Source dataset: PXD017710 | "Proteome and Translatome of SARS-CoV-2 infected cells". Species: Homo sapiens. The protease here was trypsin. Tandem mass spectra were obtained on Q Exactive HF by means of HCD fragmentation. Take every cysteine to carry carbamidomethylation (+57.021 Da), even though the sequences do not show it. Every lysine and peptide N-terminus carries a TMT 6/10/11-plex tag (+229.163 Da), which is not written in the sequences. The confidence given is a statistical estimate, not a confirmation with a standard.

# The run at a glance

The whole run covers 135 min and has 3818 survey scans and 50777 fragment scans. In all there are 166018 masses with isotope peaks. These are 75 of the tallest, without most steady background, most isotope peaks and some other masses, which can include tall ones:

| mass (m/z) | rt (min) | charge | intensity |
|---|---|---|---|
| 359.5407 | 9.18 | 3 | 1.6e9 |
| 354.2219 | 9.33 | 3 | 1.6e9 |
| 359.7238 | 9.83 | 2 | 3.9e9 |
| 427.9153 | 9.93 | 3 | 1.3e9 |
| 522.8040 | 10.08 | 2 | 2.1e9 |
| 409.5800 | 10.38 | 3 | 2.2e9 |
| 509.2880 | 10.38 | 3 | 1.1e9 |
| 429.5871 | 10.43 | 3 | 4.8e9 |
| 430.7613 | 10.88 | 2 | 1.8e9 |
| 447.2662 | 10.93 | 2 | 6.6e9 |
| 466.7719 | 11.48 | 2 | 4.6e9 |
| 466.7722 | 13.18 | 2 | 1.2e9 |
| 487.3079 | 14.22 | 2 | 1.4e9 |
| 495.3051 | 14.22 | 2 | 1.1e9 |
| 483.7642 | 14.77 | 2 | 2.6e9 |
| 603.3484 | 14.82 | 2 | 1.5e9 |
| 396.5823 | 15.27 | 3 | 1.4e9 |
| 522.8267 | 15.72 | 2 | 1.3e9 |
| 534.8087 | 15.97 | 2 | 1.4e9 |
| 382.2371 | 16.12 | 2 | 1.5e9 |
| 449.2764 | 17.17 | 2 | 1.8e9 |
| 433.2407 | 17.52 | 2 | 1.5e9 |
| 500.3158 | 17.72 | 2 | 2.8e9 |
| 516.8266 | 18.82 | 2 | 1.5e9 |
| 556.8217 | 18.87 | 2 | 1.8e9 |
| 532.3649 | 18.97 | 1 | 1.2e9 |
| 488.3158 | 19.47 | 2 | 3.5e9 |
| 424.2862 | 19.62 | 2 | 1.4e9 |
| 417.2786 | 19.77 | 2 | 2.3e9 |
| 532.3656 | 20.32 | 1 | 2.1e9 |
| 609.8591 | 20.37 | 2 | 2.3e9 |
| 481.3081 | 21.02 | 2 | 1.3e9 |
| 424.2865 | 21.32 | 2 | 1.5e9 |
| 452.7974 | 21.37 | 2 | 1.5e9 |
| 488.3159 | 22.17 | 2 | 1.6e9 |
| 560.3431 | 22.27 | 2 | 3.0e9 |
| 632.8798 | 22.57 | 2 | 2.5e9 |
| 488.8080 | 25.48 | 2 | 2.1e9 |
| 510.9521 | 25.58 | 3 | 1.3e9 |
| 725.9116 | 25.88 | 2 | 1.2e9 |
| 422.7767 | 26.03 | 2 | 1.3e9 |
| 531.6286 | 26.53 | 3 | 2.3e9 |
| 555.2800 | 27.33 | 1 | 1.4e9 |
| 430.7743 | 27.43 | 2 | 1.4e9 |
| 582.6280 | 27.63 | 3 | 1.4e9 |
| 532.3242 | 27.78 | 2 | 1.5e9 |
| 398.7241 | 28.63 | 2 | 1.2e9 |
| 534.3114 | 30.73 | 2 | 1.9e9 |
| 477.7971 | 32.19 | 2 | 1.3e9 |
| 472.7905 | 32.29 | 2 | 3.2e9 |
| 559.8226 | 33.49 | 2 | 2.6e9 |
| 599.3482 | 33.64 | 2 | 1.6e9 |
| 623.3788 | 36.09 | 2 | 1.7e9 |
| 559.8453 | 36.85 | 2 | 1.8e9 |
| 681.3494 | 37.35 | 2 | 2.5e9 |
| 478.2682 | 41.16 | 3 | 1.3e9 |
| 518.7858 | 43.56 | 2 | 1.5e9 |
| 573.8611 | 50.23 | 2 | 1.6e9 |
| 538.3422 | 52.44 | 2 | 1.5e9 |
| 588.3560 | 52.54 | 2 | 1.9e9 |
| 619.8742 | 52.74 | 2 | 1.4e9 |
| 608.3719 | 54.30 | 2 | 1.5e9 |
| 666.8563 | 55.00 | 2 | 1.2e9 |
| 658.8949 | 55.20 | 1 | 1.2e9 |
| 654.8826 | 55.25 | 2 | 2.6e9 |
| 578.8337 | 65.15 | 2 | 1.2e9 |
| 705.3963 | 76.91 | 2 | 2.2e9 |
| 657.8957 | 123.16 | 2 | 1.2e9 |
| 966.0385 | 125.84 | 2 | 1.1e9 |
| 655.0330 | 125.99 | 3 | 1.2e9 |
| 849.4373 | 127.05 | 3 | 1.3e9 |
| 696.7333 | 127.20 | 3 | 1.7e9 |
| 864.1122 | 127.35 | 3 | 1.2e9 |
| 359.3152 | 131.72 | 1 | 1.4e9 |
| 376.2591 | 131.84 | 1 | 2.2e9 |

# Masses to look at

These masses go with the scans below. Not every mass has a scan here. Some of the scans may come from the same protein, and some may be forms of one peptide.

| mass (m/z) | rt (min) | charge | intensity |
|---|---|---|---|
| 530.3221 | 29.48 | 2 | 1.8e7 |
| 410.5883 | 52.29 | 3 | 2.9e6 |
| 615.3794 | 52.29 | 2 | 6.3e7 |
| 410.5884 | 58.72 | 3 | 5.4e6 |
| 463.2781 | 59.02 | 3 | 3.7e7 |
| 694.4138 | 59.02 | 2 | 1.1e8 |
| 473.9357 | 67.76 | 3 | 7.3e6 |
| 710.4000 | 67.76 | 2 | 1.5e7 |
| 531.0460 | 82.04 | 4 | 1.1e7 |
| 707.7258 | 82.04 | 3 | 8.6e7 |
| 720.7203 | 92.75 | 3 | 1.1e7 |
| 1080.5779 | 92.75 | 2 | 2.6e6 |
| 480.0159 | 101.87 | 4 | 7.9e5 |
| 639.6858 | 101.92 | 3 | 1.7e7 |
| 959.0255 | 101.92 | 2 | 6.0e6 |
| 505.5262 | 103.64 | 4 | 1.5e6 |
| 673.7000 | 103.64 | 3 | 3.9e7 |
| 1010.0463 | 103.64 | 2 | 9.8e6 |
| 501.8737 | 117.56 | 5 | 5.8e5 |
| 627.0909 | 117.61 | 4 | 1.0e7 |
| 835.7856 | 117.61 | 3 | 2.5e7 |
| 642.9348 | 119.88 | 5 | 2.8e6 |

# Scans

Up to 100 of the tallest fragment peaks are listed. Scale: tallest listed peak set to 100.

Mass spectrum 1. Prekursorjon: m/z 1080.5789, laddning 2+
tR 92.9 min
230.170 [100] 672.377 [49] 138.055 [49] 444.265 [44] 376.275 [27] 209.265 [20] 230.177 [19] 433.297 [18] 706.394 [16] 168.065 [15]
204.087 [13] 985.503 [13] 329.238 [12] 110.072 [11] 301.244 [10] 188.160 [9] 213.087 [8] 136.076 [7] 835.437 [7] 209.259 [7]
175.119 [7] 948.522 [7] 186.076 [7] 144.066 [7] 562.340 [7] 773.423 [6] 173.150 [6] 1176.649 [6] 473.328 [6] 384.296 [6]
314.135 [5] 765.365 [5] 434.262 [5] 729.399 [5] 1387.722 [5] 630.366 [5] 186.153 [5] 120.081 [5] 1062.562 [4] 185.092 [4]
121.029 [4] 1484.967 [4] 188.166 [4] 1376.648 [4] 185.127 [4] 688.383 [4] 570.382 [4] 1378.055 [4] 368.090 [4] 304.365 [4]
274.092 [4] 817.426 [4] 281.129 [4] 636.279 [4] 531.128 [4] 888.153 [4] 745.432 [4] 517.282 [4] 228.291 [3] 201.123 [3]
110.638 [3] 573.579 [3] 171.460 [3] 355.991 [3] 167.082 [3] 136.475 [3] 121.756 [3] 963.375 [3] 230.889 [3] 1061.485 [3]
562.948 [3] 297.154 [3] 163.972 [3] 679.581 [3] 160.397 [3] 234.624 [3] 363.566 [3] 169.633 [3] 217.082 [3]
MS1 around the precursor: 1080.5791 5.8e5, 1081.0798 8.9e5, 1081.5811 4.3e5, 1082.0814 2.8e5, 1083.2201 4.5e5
Possible identities:
  VDIDTPDINIEGSEGK: firm
From: Neuroblast differentiation-associated protein AHNAK (AHNAK, Q09666)
Explained peaks: 230.170 is intact tag, 301.244 is a1+, 314.135 is int DTP, 329.238 is b1+, 376.275 is y1+, 433.297 is y2+, 444.265 is b2+, 562.340 is y3+, 672.377 is b4+, 688.383 is y5-H2O+, 706.394 is y5+, 745.432 is a5+, 773.423 is b5+, 817.426 is y6-H2O+, 835.437 is y6+, 948.522 is y7+, 985.503 is b7+, 1062.562 is y8+, 1387.722 is y11+

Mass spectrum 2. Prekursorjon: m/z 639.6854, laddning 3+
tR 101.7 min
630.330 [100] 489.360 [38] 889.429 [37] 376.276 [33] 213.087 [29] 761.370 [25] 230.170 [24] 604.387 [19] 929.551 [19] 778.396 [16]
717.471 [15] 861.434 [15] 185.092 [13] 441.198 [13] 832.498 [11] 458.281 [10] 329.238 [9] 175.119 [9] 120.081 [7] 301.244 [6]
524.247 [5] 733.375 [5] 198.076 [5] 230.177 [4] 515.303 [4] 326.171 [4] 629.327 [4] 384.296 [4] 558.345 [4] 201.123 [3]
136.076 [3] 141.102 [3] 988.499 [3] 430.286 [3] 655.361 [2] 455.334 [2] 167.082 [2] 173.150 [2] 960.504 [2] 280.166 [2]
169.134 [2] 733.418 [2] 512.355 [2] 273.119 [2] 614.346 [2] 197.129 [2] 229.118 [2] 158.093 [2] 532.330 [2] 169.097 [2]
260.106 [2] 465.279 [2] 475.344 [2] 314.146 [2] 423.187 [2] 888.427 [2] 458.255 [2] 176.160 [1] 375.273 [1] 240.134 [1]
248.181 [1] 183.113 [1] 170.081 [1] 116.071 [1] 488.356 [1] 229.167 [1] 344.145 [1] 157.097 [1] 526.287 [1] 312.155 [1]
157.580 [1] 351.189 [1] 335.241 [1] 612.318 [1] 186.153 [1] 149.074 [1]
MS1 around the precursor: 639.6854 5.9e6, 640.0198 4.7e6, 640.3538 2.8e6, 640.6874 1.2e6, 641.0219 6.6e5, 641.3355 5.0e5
Possible identities:
  VEGDMQVPDLDIK: firm
From: Neuroblast differentiation-associated protein AHNAK (AHNAK, Q09666)
Explained peaks: 169.134 is int VP-CO, 185.092 is int PD-CO, 197.129 is int VP, 201.123 is int DL-CO, 213.087 is int PD, 229.118 is int DL, 230.170 is intact tag, 260.106 is int MQ, 301.244 is a1+, 312.155 is int VPD, 326.171 is int PDL, 329.238 is b1+, 344.145 is int DLD, 376.276 is y1+, 430.286 is a2+, 441.198 is int PDLD, 458.281 is b2+, 465.279 is y6++, 489.360 is y2+, 515.303 is b3+, 604.387 is y3+, 612.318 is b4-H2O+, 630.330 is b4+, 717.471 is y4+, 733.375 is a5+, 761.370 is b5+, 832.498 is y5+, 861.434 is a6+, 889.429 is b6+, 929.551 is y6+, 960.504 is a7+, 988.499 is b7+

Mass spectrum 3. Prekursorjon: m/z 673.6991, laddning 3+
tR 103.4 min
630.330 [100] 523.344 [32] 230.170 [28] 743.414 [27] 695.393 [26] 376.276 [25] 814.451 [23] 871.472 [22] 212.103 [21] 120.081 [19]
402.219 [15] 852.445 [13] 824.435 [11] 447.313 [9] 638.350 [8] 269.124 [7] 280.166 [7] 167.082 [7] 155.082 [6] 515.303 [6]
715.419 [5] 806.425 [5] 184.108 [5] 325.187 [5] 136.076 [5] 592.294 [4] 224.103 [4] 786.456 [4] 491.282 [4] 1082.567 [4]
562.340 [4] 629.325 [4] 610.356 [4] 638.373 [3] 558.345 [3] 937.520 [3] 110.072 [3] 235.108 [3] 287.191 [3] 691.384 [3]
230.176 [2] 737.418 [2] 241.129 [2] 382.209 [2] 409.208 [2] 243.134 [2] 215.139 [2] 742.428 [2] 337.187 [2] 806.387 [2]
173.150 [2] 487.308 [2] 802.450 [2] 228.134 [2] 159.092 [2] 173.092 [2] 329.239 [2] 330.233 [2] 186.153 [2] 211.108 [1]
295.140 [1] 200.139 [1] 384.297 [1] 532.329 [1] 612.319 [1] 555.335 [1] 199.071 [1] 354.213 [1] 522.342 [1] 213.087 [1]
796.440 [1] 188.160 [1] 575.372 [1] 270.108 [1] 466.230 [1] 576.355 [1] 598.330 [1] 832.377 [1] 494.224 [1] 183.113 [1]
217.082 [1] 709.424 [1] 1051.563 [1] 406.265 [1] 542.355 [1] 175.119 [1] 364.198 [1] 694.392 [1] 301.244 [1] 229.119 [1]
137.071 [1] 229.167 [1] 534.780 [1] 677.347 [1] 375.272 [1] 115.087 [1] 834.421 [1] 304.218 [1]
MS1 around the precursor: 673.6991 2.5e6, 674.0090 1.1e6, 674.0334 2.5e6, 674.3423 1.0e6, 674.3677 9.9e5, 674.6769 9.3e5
Possible identities:
  GDLDIAGPNLEGDFK: firm
From: Neuroblast differentiation-associated protein AHNAK (AHNAK, Q09666)
Explained peaks: 120.081 is imm. F, 155.082 is int GP, 184.108 is int PN-CO, 200.139 is int NL-CO, 212.103 is int PN, 215.139 is int LE-CO, 228.134 is int NL, 229.119 is int DL, 230.170 is intact tag, 243.134 is int LE, 269.124 is int GPN, 287.191 is b1+, 325.187 is int PNL, 376.276 is y1+, 382.209 is int GPNL, 402.219 is b2+, 487.308 is a3+, 515.303 is b3+, 523.344 is y2+, 612.319 is b4-H2O+, 630.330 is b4+, 638.373 is y3+, 695.393 is y4+, 715.419 is a5+, 743.414 is b5+, 786.456 is a6+, 796.440 is b6-H2O+, 806.425 is y5-H2O+, 814.451 is b6+, 824.435 is y5+, 871.472 is b7+, 937.520 is y6+, 1051.563 is y7+, 1082.567 is b9+
Probably mixed in: GFGFVDFNSEEDAK [z=3] - 447.313 is y2+, 491.282 is b3+, 562.340 is y3+, 638.350 is b4+, 691.384 is y4+, 737.418 is b5+, 852.445 is b6+

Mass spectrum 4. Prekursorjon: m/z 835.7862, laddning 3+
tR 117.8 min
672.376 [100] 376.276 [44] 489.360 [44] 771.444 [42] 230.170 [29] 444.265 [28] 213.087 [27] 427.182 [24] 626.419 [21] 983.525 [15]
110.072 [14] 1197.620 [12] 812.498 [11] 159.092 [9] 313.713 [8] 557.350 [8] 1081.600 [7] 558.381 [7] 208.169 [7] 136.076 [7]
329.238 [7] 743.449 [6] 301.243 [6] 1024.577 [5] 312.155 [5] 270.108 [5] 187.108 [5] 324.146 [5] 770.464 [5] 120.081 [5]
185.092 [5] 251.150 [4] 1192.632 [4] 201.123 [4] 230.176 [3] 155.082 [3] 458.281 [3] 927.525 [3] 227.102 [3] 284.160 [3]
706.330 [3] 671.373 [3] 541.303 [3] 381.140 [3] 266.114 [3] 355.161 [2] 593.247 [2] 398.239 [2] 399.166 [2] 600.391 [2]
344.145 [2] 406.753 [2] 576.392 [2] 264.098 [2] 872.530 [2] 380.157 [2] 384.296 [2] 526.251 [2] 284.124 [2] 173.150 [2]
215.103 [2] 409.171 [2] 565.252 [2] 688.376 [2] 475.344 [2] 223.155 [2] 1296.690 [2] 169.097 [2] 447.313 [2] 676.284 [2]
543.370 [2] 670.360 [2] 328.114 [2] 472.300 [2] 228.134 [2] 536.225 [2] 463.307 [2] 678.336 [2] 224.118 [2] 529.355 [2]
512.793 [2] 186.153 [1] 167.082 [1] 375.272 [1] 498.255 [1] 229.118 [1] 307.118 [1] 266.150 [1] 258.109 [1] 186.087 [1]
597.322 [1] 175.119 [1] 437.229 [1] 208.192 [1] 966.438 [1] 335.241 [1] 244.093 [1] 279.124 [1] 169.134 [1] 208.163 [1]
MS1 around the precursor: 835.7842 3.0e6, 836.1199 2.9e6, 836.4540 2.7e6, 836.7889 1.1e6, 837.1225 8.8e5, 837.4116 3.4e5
Possible identities:
  VDIDVPDVDVQGPDWHLK: firm
From: Neuroblast differentiation-associated protein AHNAK (AHNAK, Q09666)
Explained peaks: 110.072 is imm. H, 155.082 is int GP, 159.092 is imm. W, 185.092 is int PD-CO, 186.087 is int QG, 187.108 is int DV-CO, 201.123 is int DI-CO, 213.087 is int PD, 215.103 is int DV, 223.155 is int HL-CO, 228.134 is int VQ, 229.118 is int DI, 230.170 is intact tag, 251.150 is int HL, 270.108 is int GPD, 301.243 is a1+, 312.155 is int DVP, 313.713 is y3++, 324.146 is int WH, 329.238 is b1+, 344.145 is int DID, 376.276 is y1+, 398.239 is y4-NH3++, 399.166 is int PDW, 406.753 is y4++, 427.182 is int DVPD, 437.229 is int WHL, 444.265 is b2+, 489.360 is y2+, 512.793 is y6++, 526.251 is int PDVDV, 529.355 is a3+, 536.225 is int PDWH, 541.303 is y7++, 557.350 is b3+, 626.419 is y3+, 672.376 is b4+, 743.449 is a5+, 771.444 is b5+, 812.498 is y4+, 927.525 is y5+, 983.525 is b7+, 1024.577 is y6+, 1081.600 is y7+, 1192.632 is y8-NH3+, 1197.620 is b9+, 1296.690 is b10+

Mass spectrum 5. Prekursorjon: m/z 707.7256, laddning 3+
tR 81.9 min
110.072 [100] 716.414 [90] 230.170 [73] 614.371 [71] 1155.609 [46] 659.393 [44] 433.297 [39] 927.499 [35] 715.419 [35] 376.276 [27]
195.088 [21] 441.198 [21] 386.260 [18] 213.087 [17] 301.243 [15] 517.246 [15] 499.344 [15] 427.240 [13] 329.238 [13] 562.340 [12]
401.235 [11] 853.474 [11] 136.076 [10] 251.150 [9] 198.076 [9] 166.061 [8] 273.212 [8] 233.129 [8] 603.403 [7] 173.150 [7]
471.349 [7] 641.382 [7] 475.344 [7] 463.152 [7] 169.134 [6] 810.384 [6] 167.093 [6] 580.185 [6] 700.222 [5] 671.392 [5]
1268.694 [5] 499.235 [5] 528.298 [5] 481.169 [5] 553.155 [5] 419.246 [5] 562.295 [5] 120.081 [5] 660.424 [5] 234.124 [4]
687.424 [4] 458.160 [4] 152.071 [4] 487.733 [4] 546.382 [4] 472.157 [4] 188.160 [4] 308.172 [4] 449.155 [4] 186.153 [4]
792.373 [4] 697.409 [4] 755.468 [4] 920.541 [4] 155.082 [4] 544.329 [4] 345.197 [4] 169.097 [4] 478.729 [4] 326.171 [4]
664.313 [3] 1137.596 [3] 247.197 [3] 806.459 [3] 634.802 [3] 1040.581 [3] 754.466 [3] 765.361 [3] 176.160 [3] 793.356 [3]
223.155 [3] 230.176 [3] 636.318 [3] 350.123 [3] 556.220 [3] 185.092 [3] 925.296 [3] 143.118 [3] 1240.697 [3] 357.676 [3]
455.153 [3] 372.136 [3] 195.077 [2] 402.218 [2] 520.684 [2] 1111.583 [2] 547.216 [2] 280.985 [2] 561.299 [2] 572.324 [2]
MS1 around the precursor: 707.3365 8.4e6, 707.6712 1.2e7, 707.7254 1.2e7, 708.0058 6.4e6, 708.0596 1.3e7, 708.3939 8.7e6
Possible identities:
  VGIDTPDIDIHGPEGK: firm
From: Neuroblast differentiation-associated protein AHNAK (AHNAK, Q09666)
Explained peaks: 110.072 is imm. H, 155.082 is int GP, 167.093 is int HG-CO, 185.092 is int PD-CO, 195.088 is int HG, 213.087 is int PD, 223.155 is int IH-CO, 230.170 is intact tag, 251.150 is int IH, 301.243 is a1+, 308.172 is int IHG, 326.171 is int PDI, 329.238 is b1+, 376.276 is y1+, 386.260 is b2+, 427.240 is y6++, 433.297 is y2+, 441.198 is int PDID, 471.349 is a3+, 499.344 is b3+, 544.329 is y3-H2O+, 562.340 is y3+, 614.371 is b4+, 641.382 is y4-H2O+, 659.393 is y4+, 687.424 is a5+, 697.409 is b5-H2O+, 715.419 is b5+, 716.414 is y5+, 853.474 is y6+, 927.499 is b7+, 1040.581 is b8+, 1137.596 is b9-H2O+, 1155.609 is b9+, 1240.697 is a10+, 1268.694 is b10+

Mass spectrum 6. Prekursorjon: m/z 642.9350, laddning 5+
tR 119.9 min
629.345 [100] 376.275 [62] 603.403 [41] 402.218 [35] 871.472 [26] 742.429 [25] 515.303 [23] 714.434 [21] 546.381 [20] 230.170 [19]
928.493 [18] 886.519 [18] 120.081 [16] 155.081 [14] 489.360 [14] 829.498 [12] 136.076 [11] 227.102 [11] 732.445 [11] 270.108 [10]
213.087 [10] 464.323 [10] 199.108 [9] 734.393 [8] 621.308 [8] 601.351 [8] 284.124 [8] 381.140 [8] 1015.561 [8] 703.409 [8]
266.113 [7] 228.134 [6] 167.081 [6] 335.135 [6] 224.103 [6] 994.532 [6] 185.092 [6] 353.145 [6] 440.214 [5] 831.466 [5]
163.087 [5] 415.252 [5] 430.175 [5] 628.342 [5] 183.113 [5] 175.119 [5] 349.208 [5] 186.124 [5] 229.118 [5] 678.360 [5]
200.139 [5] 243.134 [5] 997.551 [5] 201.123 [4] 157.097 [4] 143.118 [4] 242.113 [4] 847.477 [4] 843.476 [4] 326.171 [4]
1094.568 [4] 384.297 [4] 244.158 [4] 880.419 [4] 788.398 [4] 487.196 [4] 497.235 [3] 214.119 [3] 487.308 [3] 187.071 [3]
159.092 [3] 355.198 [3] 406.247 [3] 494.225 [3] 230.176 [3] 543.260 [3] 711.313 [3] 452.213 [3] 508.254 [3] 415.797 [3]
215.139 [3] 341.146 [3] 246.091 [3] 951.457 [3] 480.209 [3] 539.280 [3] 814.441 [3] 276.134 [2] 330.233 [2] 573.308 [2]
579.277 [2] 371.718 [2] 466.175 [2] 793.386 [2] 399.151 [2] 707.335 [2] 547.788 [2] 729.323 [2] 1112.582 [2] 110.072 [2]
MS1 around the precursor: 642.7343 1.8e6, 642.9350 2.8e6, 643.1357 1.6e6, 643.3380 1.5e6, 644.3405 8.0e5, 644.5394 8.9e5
Possible identities:
  GDINIEGPSMNIEGPDLNVEGPEGGLK at M+1: firm
From: Neuroblast differentiation-associated protein AHNAK (AHNAK, Q09666)
Explained peaks: 155.081 is int GP, 157.097 is int PS-CO, 167.081 is int PS-H2O, 185.092 is int PS, 186.124 is int NV-CO, 187.071 is int EG, 199.108 is int PE-CO, 200.139 is int IN-CO, 201.123 is int DI-CO, 213.087 is int PD, 214.119 is int NV, 215.139 is int IE-CO, 224.103 is int GPS-H2O, 227.102 is int PE, 228.134 is int IN, 229.118 is int DI, 230.170 is intact tag, 242.113 is int GPS, 243.134 is int IE, 246.091 is int MN, 266.113 is int EGP-H2O, 270.108 is int GPD, 284.124 is int EGP, 326.171 is int PDL, 341.146 is int GPEG, 376.275 is y1+, 399.151 is int EGPD, 402.218 is b2+, 406.247 is y6-H2O++, 415.252 is y6++, 430.175 is int PSMN, 440.214 is int PDLN, 487.308 is a3+, 489.360 is y2+, 515.303 is b3+, 539.280 is int PDLNV, 543.260 is int PSMNI, 546.381 is y3+, 601.351 is a4+, 603.403 is y4+, 629.345 is b4+, 714.434 is y5-H2O+, 732.445 is y5+, 742.429 is b5+, 829.498 is y6+, 843.476 is a6+, 871.472 is b6+, 886.519 is y7+, 928.493 is b7+, 997.551 is y8-H2O+, 1015.561 is y8+, 1094.568 is b9-H2O+, 1112.582 is b9+

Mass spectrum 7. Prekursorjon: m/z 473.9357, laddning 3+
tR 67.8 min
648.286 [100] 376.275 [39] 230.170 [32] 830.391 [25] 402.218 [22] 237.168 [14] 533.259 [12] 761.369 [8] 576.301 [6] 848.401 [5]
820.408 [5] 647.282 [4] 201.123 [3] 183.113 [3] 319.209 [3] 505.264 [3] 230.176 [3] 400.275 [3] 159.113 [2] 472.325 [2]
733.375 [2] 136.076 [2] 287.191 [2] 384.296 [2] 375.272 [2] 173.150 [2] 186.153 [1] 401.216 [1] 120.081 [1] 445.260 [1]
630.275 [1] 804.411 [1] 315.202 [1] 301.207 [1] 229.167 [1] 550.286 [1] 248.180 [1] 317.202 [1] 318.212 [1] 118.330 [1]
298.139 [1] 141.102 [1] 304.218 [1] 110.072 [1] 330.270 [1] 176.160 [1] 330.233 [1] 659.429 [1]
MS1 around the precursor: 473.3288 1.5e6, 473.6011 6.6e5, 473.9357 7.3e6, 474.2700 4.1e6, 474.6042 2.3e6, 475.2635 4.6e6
Possible identities:
  GDMDISVPK: firm
From: Neuroblast differentiation-associated protein AHNAK (AHNAK, Q09666)
Explained peaks: 183.113 is int IS-H2O, 201.123 is int IS, 230.170 is intact tag, 237.168 is y2++, 287.191 is b1+, 376.275 is y1+, 402.218 is b2+, 505.264 is a3+, 533.259 is b3+, 630.275 is b4-H2O+, 648.286 is b4+, 659.429 is y4+, 733.375 is a5+, 761.369 is b5+, 820.408 is a6+, 830.391 is b6-H2O+, 848.401 is b6+

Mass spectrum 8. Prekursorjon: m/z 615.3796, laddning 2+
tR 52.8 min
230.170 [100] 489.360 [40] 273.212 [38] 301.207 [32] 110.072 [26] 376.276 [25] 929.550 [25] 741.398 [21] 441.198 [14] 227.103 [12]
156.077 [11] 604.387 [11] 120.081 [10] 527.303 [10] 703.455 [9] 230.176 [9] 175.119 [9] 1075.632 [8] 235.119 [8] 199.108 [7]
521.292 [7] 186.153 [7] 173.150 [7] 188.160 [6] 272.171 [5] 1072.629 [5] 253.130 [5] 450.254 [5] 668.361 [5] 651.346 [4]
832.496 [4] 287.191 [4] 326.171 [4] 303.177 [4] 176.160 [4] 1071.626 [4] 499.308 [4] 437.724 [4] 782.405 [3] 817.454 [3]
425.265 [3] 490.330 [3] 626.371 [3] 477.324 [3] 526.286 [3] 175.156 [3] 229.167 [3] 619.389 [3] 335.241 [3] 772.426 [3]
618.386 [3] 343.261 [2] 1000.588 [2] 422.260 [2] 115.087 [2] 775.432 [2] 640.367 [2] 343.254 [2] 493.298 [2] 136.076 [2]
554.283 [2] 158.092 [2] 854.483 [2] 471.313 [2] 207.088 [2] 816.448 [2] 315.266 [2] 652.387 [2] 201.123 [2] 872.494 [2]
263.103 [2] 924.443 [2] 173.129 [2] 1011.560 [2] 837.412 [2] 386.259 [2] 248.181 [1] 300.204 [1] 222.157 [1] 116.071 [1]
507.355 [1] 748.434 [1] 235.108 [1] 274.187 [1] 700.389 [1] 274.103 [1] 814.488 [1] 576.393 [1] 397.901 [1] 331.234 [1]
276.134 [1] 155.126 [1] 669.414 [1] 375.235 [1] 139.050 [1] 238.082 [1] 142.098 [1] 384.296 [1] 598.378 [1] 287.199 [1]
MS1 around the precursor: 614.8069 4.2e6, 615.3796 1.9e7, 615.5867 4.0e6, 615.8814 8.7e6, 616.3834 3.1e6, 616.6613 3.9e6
Possible identities:
  APEVDIK: firm
From: Neuroblast differentiation-associated protein AHNAK (AHNAK, Q09666)
Explained peaks: 230.170 is intact tag, 273.212 is a1+, 301.207 is b1+, 326.171 is int PEV, 376.276 is y1+, 441.198 is int PEVD, 489.360 is y2+, 499.308 is a3+, 527.303 is b3+, 554.283 is int PEVDI, 598.378 is a4+, 604.387 is y3+, 626.371 is b4+, 703.455 is y4+, 741.398 is b5+, 814.488 is y5-H2O+, 832.496 is y5+, 854.483 is b6+, 929.550 is y6+
Probably mixed in: GYAFNHSADFETVR [z=3] - 175.119 is y1+, 274.187 is y2+, 375.235 is y3+, 450.254 is b2+, 521.292 is b3+, 651.346 is y5+, 668.361 is b4+, 782.405 is b5+, 837.412 is y7+, 924.443 is y8+

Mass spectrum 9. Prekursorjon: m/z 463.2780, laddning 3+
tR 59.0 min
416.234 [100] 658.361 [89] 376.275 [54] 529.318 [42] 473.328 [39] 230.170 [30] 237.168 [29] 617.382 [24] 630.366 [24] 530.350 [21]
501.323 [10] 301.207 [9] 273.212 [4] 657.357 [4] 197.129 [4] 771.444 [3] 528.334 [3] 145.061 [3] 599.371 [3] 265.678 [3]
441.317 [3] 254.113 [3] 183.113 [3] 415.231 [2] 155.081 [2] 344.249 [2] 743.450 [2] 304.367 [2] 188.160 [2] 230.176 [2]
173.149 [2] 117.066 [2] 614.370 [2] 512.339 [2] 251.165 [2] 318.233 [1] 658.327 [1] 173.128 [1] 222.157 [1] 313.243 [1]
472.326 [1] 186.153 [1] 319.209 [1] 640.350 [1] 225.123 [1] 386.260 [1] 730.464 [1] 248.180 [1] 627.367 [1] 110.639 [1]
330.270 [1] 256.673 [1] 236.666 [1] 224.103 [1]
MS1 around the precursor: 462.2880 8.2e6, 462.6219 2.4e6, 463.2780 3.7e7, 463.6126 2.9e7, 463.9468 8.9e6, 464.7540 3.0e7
Possible identities:
  ADIEISGPK: firm
From: Neuroblast differentiation-associated protein AHNAK (AHNAK, Q09666)
Explained peaks: 117.066 is int SG-CO, 145.061 is int SG, 155.081 is int GP, 230.170 is intact tag, 237.168 is y2++, 265.678 is y3++, 273.212 is a1+, 301.207 is b1+, 376.275 is y1+, 416.234 is b2+, 473.328 is y2+, 501.323 is a3+, 512.339 is y3-H2O+, 529.318 is b3+, 530.350 is y3+, 599.371 is y4-H2O+, 617.382 is y4+, 630.366 is a4+, 640.350 is b4-H2O+, 658.361 is b4+, 730.464 is y5+, 743.450 is a5+, 771.444 is b5+

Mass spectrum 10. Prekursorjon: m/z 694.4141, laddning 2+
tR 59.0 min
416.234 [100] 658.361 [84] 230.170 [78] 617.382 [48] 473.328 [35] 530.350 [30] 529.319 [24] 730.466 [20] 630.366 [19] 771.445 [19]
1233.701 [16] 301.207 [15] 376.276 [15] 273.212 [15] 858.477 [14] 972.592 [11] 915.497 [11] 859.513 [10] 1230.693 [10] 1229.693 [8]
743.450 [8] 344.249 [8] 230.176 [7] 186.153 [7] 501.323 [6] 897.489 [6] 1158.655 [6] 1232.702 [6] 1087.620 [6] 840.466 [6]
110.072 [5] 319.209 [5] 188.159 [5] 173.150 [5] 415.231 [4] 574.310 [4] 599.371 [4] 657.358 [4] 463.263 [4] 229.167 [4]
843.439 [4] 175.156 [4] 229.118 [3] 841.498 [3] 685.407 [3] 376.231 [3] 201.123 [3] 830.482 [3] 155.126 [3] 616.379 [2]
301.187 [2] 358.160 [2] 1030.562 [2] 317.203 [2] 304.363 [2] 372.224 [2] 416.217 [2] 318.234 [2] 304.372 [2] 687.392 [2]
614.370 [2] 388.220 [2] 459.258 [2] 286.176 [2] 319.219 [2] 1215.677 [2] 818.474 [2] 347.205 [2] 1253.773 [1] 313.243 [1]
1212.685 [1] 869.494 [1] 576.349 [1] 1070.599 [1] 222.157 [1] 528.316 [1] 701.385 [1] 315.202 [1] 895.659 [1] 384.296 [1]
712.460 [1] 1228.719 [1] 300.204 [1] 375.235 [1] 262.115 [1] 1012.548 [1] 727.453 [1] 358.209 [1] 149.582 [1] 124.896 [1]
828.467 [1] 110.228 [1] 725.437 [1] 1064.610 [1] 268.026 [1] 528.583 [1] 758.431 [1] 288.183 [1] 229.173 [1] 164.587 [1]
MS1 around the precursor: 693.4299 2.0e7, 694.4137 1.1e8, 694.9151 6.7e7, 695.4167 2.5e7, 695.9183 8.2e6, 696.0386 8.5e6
Same neutral mass as scan 9, at another charge and at about the same time. Shared peaks include scan 9's b3+, b4+, b5+, y1+, y2+, y3+, y4+ and y5+.
Possible identities:
  ADIEISGPK: firm
From: Neuroblast differentiation-associated protein AHNAK (AHNAK, Q09666)
Explained peaks: 201.123 is int IS, 229.118 is int DI, 230.170 is intact tag, 273.212 is a1+, 301.207 is b1+, 358.160 is int DIE, 376.276 is y1+, 416.234 is b2+, 473.328 is y2+, 501.323 is a3+, 529.319 is b3+, 530.350 is y3+, 599.371 is y4-H2O+, 617.382 is y4+, 630.366 is a4+, 658.361 is b4+, 685.407 is parent-H2O++, 712.460 is y5-H2O+, 730.466 is y5+, 743.450 is a5+, 771.445 is b5+, 830.482 is a6+, 840.466 is b6-H2O+, 841.498 is y6-H2O+, 858.477 is b6+, 859.513 is y6+, 897.489 is b7-H2O+, 915.497 is b7+, 972.592 is y7+, 1012.548 is b8+, 1070.599 is y8-NH3+, 1087.620 is y8+

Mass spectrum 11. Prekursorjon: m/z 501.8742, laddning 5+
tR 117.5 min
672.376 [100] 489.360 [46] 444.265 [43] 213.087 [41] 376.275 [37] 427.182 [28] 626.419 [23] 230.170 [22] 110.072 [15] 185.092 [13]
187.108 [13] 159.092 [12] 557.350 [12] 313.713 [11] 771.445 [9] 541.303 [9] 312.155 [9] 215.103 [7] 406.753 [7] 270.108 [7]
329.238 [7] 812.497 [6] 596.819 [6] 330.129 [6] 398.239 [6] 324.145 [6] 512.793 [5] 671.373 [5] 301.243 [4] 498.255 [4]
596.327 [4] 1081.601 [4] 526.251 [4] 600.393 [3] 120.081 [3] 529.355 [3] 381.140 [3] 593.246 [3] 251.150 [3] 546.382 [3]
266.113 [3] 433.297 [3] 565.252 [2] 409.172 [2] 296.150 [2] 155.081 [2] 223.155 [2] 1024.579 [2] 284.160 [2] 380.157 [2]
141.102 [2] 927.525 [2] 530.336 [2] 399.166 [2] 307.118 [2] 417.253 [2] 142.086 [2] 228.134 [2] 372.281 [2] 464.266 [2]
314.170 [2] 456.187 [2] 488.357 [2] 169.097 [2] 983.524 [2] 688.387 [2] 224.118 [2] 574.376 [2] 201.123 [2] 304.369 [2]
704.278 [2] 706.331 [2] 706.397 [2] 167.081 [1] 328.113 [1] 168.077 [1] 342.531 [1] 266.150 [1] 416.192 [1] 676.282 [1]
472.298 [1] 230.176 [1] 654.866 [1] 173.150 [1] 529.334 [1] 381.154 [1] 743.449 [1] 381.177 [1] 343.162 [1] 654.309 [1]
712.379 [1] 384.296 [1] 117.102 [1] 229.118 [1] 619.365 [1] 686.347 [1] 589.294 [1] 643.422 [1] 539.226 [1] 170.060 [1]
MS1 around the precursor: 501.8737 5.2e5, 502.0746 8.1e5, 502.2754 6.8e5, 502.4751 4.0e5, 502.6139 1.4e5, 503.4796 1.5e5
Same neutral mass as scan 4, in a different charge state and at about the same time. Recurring here: scan 4's y3++, y4+, y4++, y5+, y6+, y6++, y7+ and y7++.
Possible identities:
  VDIDVPDVDVQGPDWHLK: firm
From: Neuroblast differentiation-associated protein AHNAK (AHNAK, Q09666)
Explained peaks: 110.072 is imm. H, 155.081 is int GP, 159.092 is imm. W, 185.092 is int PD-CO, 187.108 is int DV-CO, 201.123 is int DI-CO, 213.087 is int PD, 215.103 is int DV, 223.155 is int HL-CO, 228.134 is int VQ, 229.118 is int DI, 230.170 is intact tag, 251.150 is int HL, 270.108 is int GPD, 296.150 is int WH-CO, 301.243 is a1+, 312.155 is int DVP, 313.713 is y3++, 314.170 is int VDV, 324.145 is int WH, 329.238 is b1+, 330.129 is int DVD, 343.162 is int DVQ, 376.275 is y1+, 398.239 is y4-NH3++, 399.166 is int PDW, 406.753 is y4++, 427.182 is int DVPD, 444.265 is b2+, 456.187 is int GPDW, 464.266 is y5++, 489.360 is y2+, 512.793 is y6++, 526.251 is int PDVDV, 529.355 is a3+, 541.303 is y7++, 557.350 is b3+, 596.327 is y8-H2O++, 596.819 is y8-NH3++, 626.419 is y3+, 654.309 is int PDVDVQ, 654.866 is y9++, 672.376 is b4+, 712.379 is y10++, 743.449 is a5+, 771.445 is b5+, 812.497 is y4+, 927.525 is y5+, 983.524 is b7+, 1024.579 is y6+, 1081.601 is y7+

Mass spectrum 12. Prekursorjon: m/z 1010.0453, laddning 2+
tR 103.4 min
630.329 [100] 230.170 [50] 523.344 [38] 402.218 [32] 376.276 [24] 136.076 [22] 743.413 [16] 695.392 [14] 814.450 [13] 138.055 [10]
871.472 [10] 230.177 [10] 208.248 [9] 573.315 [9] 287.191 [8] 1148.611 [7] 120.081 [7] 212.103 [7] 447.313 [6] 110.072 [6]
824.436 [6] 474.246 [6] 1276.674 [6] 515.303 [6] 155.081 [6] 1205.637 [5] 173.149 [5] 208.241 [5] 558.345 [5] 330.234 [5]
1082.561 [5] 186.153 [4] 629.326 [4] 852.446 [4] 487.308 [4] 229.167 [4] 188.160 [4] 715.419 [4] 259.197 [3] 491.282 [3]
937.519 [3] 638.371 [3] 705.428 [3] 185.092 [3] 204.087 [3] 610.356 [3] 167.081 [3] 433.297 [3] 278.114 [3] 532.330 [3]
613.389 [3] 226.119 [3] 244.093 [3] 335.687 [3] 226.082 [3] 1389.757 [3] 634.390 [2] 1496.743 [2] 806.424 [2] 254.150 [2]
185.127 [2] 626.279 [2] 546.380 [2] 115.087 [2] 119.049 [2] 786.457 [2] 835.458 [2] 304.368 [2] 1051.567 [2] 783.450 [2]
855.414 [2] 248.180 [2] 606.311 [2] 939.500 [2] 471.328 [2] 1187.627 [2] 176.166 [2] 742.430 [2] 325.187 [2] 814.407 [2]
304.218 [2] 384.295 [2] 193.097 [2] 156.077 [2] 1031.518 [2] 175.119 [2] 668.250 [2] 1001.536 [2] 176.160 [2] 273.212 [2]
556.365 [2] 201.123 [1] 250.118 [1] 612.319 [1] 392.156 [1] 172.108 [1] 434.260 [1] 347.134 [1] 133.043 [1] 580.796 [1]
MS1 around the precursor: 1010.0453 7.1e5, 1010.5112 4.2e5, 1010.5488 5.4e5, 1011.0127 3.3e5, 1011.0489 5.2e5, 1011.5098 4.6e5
The same neutral mass as scan 3, at another charge and at about the same time. Shared peaks include scan 3's b9+, y1+, y2+, y3+, y4+, y5+, y6+ and y7+.
Possible identities:
  GDLDIAGPNLEGDFK: firm
From: Neuroblast differentiation-associated protein AHNAK (AHNAK, Q09666)
Explained peaks: 120.081 is imm. F, 155.081 is int GP, 185.127 is int IA, 212.103 is int PN, 226.119 is int AGP, 230.170 is intact tag, 259.197 is a1+, 287.191 is b1+, 325.187 is int PNL, 376.276 is y1+, 402.218 is b2+, 487.308 is a3+, 515.303 is b3+, 523.344 is y2+, 612.319 is b4-H2O+, 626.279 is int PNLEGD, 630.329 is b4+, 638.371 is y3+, 695.392 is y4+, 715.419 is a5+, 743.413 is b5+, 786.457 is a6+, 806.424 is y5-H2O+, 814.450 is b6+, 824.436 is y5+, 871.472 is b7+, 937.519 is y6+, 1001.536 is parent-NH3++, 1051.567 is y7+, 1082.561 is b9+, 1148.611 is y8+, 1187.627 is y9-H2O+, 1205.637 is y9+, 1276.674 is y10+, 1389.757 is y11+, 1496.743 is b13+

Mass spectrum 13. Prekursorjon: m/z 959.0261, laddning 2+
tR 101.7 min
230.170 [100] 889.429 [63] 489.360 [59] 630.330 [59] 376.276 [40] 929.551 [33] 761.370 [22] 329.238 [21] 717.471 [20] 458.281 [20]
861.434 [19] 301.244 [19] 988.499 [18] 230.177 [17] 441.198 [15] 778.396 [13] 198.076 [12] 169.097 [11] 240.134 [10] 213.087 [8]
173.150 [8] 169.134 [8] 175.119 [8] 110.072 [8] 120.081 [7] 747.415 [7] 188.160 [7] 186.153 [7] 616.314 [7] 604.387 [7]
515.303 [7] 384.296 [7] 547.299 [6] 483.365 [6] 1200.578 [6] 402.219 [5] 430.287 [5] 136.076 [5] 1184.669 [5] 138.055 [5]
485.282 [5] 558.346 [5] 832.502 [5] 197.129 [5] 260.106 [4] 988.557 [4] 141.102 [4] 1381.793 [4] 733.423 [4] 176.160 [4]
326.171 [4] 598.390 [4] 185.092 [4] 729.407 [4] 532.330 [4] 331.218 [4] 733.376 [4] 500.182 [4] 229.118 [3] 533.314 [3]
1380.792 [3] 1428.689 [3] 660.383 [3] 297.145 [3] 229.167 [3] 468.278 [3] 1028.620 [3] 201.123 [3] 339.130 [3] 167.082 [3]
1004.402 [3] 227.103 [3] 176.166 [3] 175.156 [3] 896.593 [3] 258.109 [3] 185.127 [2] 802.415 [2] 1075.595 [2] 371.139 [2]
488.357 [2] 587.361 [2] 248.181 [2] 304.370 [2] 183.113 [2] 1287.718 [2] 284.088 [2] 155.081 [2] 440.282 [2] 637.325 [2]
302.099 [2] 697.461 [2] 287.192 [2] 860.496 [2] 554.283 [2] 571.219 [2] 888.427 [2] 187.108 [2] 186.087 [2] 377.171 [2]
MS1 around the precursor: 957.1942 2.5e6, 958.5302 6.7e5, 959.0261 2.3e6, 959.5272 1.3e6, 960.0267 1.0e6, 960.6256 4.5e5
The same neutral mass as scan 2, at another charge and at about the same time. The peaks in common include scan 2's b6+, b7+, y1+, y2+, y3+, y4+, y5+ and y6+.
Possible identities:
  VEGDMQVPDLDIK: firm
From: Neuroblast differentiation-associated protein AHNAK (AHNAK, Q09666)
Explained peaks: 169.134 is int VP-CO, 185.092 is int PD-CO, 197.129 is int VP, 201.123 is int DL-CO, 213.087 is int PD, 229.118 is int DL, 230.170 is intact tag, 260.106 is int MQ, 284.088 is int EGD-H2O, 301.244 is a1+, 302.099 is int EGD, 326.171 is int PDL, 329.238 is b1+, 376.276 is y1+, 430.287 is a2+, 441.198 is int PDLD, 458.281 is b2+, 489.360 is y2+, 515.303 is b3+, 554.283 is int PDLDI, 587.361 is y3-NH3+, 604.387 is y3+, 630.330 is b4+, 717.471 is y4+, 733.376 is a5+, 761.370 is b5+, 832.502 is y5+, 861.434 is a6+, 889.429 is b6+, 929.551 is y6+, 988.499 is b7+, 1028.620 is y7+, 1200.578 is b9+, 1287.718 is y9+, 1428.689 is b11+

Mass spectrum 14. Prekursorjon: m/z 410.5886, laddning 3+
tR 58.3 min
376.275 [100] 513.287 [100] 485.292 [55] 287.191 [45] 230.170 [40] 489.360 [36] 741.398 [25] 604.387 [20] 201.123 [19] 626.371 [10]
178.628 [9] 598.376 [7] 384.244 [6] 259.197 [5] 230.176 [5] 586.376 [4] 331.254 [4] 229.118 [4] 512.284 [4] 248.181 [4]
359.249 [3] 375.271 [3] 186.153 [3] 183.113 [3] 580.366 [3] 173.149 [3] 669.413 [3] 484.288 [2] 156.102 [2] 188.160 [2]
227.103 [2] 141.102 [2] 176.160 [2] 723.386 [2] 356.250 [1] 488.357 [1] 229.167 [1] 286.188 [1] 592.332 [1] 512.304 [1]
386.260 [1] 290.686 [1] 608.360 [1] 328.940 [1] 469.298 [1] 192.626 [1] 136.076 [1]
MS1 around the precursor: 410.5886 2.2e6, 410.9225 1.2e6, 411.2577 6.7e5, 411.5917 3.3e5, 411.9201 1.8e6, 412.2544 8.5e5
Possible identities:
  GPEIDIK: firm
From: Neuroblast differentiation-associated protein AHNAK (AHNAK, Q09666) (or a close relative)
Explained peaks: 201.123 is int ID-CO, 227.103 is int PE, 229.118 is int ID, 230.170 is intact tag, 259.197 is a1+, 287.191 is b1+, 356.250 is a2+, 359.249 is y1-NH3+, 376.275 is y1+, 384.244 is b2+, 485.292 is a3+, 489.360 is y2+, 513.287 is b3+, 586.376 is y3-H2O+, 598.376 is a4+, 604.387 is y3+, 608.360 is b4-H2O+, 626.371 is b4+, 723.386 is b5-H2O+, 741.398 is b5+

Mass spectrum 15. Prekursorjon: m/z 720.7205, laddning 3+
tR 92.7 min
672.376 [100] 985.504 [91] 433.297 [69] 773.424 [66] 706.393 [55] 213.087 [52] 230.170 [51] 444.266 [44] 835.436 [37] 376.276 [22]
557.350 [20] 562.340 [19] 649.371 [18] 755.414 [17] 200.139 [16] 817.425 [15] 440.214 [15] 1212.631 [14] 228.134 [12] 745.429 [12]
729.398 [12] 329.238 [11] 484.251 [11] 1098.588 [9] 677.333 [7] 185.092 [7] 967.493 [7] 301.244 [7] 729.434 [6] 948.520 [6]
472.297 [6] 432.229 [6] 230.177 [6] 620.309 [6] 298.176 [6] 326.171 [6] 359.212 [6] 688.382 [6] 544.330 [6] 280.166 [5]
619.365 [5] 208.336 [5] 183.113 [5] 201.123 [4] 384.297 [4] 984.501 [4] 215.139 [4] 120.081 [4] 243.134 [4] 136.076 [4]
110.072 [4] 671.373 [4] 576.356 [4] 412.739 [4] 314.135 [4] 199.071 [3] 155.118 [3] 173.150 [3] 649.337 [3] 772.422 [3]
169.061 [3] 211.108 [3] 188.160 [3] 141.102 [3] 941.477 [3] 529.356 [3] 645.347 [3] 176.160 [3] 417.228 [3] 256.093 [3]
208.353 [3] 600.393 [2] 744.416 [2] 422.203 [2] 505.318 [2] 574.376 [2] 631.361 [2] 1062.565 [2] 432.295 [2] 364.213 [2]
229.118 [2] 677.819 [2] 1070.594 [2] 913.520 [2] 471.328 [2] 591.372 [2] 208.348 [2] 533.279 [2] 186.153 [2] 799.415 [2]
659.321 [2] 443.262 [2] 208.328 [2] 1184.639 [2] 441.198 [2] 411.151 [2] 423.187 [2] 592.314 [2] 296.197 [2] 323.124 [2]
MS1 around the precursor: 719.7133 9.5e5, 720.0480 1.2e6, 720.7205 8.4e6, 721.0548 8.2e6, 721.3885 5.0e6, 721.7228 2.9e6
The same neutral mass as scan 1, in a different charge state and at about the same time. Recurring here: that scan's b7+, y1+, y2+, y3+, y5+, y6+, y7+ and y8+.
Possible identities:
  VDIDTPDINIEGSEGK: firm
From: Neuroblast differentiation-associated protein AHNAK (AHNAK, Q09666)
Explained peaks: 185.092 is int PD-CO, 200.139 is int IN-CO, 201.123 is int DI-CO, 213.087 is int PD, 215.139 is int IE-CO, 228.134 is int IN, 229.118 is int DI, 230.170 is intact tag, 243.134 is int IE, 301.244 is a1+, 314.135 is int DTP, 326.171 is int PDI, 329.238 is b1+, 376.276 is y1+, 433.297 is y2+, 440.214 is int PDIN, 444.266 is b2+, 529.356 is a3+, 544.330 is y3-H2O+, 557.350 is b3+, 562.340 is y3+, 631.361 is y4-H2O+, 649.371 is y4+, 672.376 is b4+, 688.382 is y5-H2O+, 706.393 is y5+, 745.429 is a5+, 755.414 is b5-H2O+, 773.424 is b5+, 817.425 is y6-H2O+, 835.436 is y6+, 948.520 is y7+, 967.493 is b7-H2O+, 985.504 is b7+, 1062.565 is y8+, 1070.594 is a8+, 1098.588 is b8+, 1184.639 is a9+, 1212.631 is b9+

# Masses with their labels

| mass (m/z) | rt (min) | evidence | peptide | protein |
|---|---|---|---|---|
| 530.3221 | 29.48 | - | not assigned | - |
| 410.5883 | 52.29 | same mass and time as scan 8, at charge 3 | APEVDIK | AHNAK |
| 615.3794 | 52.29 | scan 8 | APEVDIK | AHNAK |
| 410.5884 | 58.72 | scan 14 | GPEIDIK | AHNAK (or a close relative) |
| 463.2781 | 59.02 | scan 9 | ADIEISGPK | AHNAK |
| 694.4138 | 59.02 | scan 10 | ADIEISGPK | AHNAK |
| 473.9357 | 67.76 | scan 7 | GDMDISVPK | AHNAK |
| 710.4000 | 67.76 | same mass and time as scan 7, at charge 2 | GDMDISVPK | AHNAK |
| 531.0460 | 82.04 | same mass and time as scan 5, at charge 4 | VGIDTPDIDIHGPEGK | AHNAK |
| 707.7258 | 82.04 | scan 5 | VGIDTPDIDIHGPEGK | AHNAK |
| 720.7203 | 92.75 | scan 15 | VDIDTPDINIEGSEGK | AHNAK |
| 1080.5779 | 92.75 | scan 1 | VDIDTPDINIEGSEGK | AHNAK |
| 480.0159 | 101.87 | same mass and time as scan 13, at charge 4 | VEGDMQVPDLDIK | AHNAK |
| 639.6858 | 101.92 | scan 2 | VEGDMQVPDLDIK | AHNAK |
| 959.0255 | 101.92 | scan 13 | VEGDMQVPDLDIK | AHNAK |
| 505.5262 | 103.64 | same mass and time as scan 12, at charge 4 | GDLDIAGPNLEGDFK | AHNAK |
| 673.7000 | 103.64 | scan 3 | GDLDIAGPNLEGDFK | AHNAK |
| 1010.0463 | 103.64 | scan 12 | GDLDIAGPNLEGDFK | AHNAK |
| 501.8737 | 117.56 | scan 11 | VDIDVPDVDVQGPDWHLK | AHNAK |
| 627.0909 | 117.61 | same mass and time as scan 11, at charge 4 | VDIDVPDVDVQGPDWHLK | AHNAK |
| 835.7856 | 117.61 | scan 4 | VDIDVPDVDVQGPDWHLK | AHNAK |
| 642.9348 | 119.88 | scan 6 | GDINIEGPSMNIEGPDLNVEGPEGGLK at M+1 | AHNAK |

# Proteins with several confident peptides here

- Scans 1, 2, 3, 4, 5, 6, 7, 8, 9, 10, 11, 12, 13, 14 and 15: 10 peptides of Neuroblast differentiation-associated protein AHNAK (AHNAK, Q09666). These scans cover residues 3431-3445, 3501-3527, 3712-3727, 3898-3910, 4032-4038, 4170-4187, 4343-4351, 4416-4422, 4535-4543 and 4560-4575 of its 5890 residues. 1 of the peptides could also come from a close relative.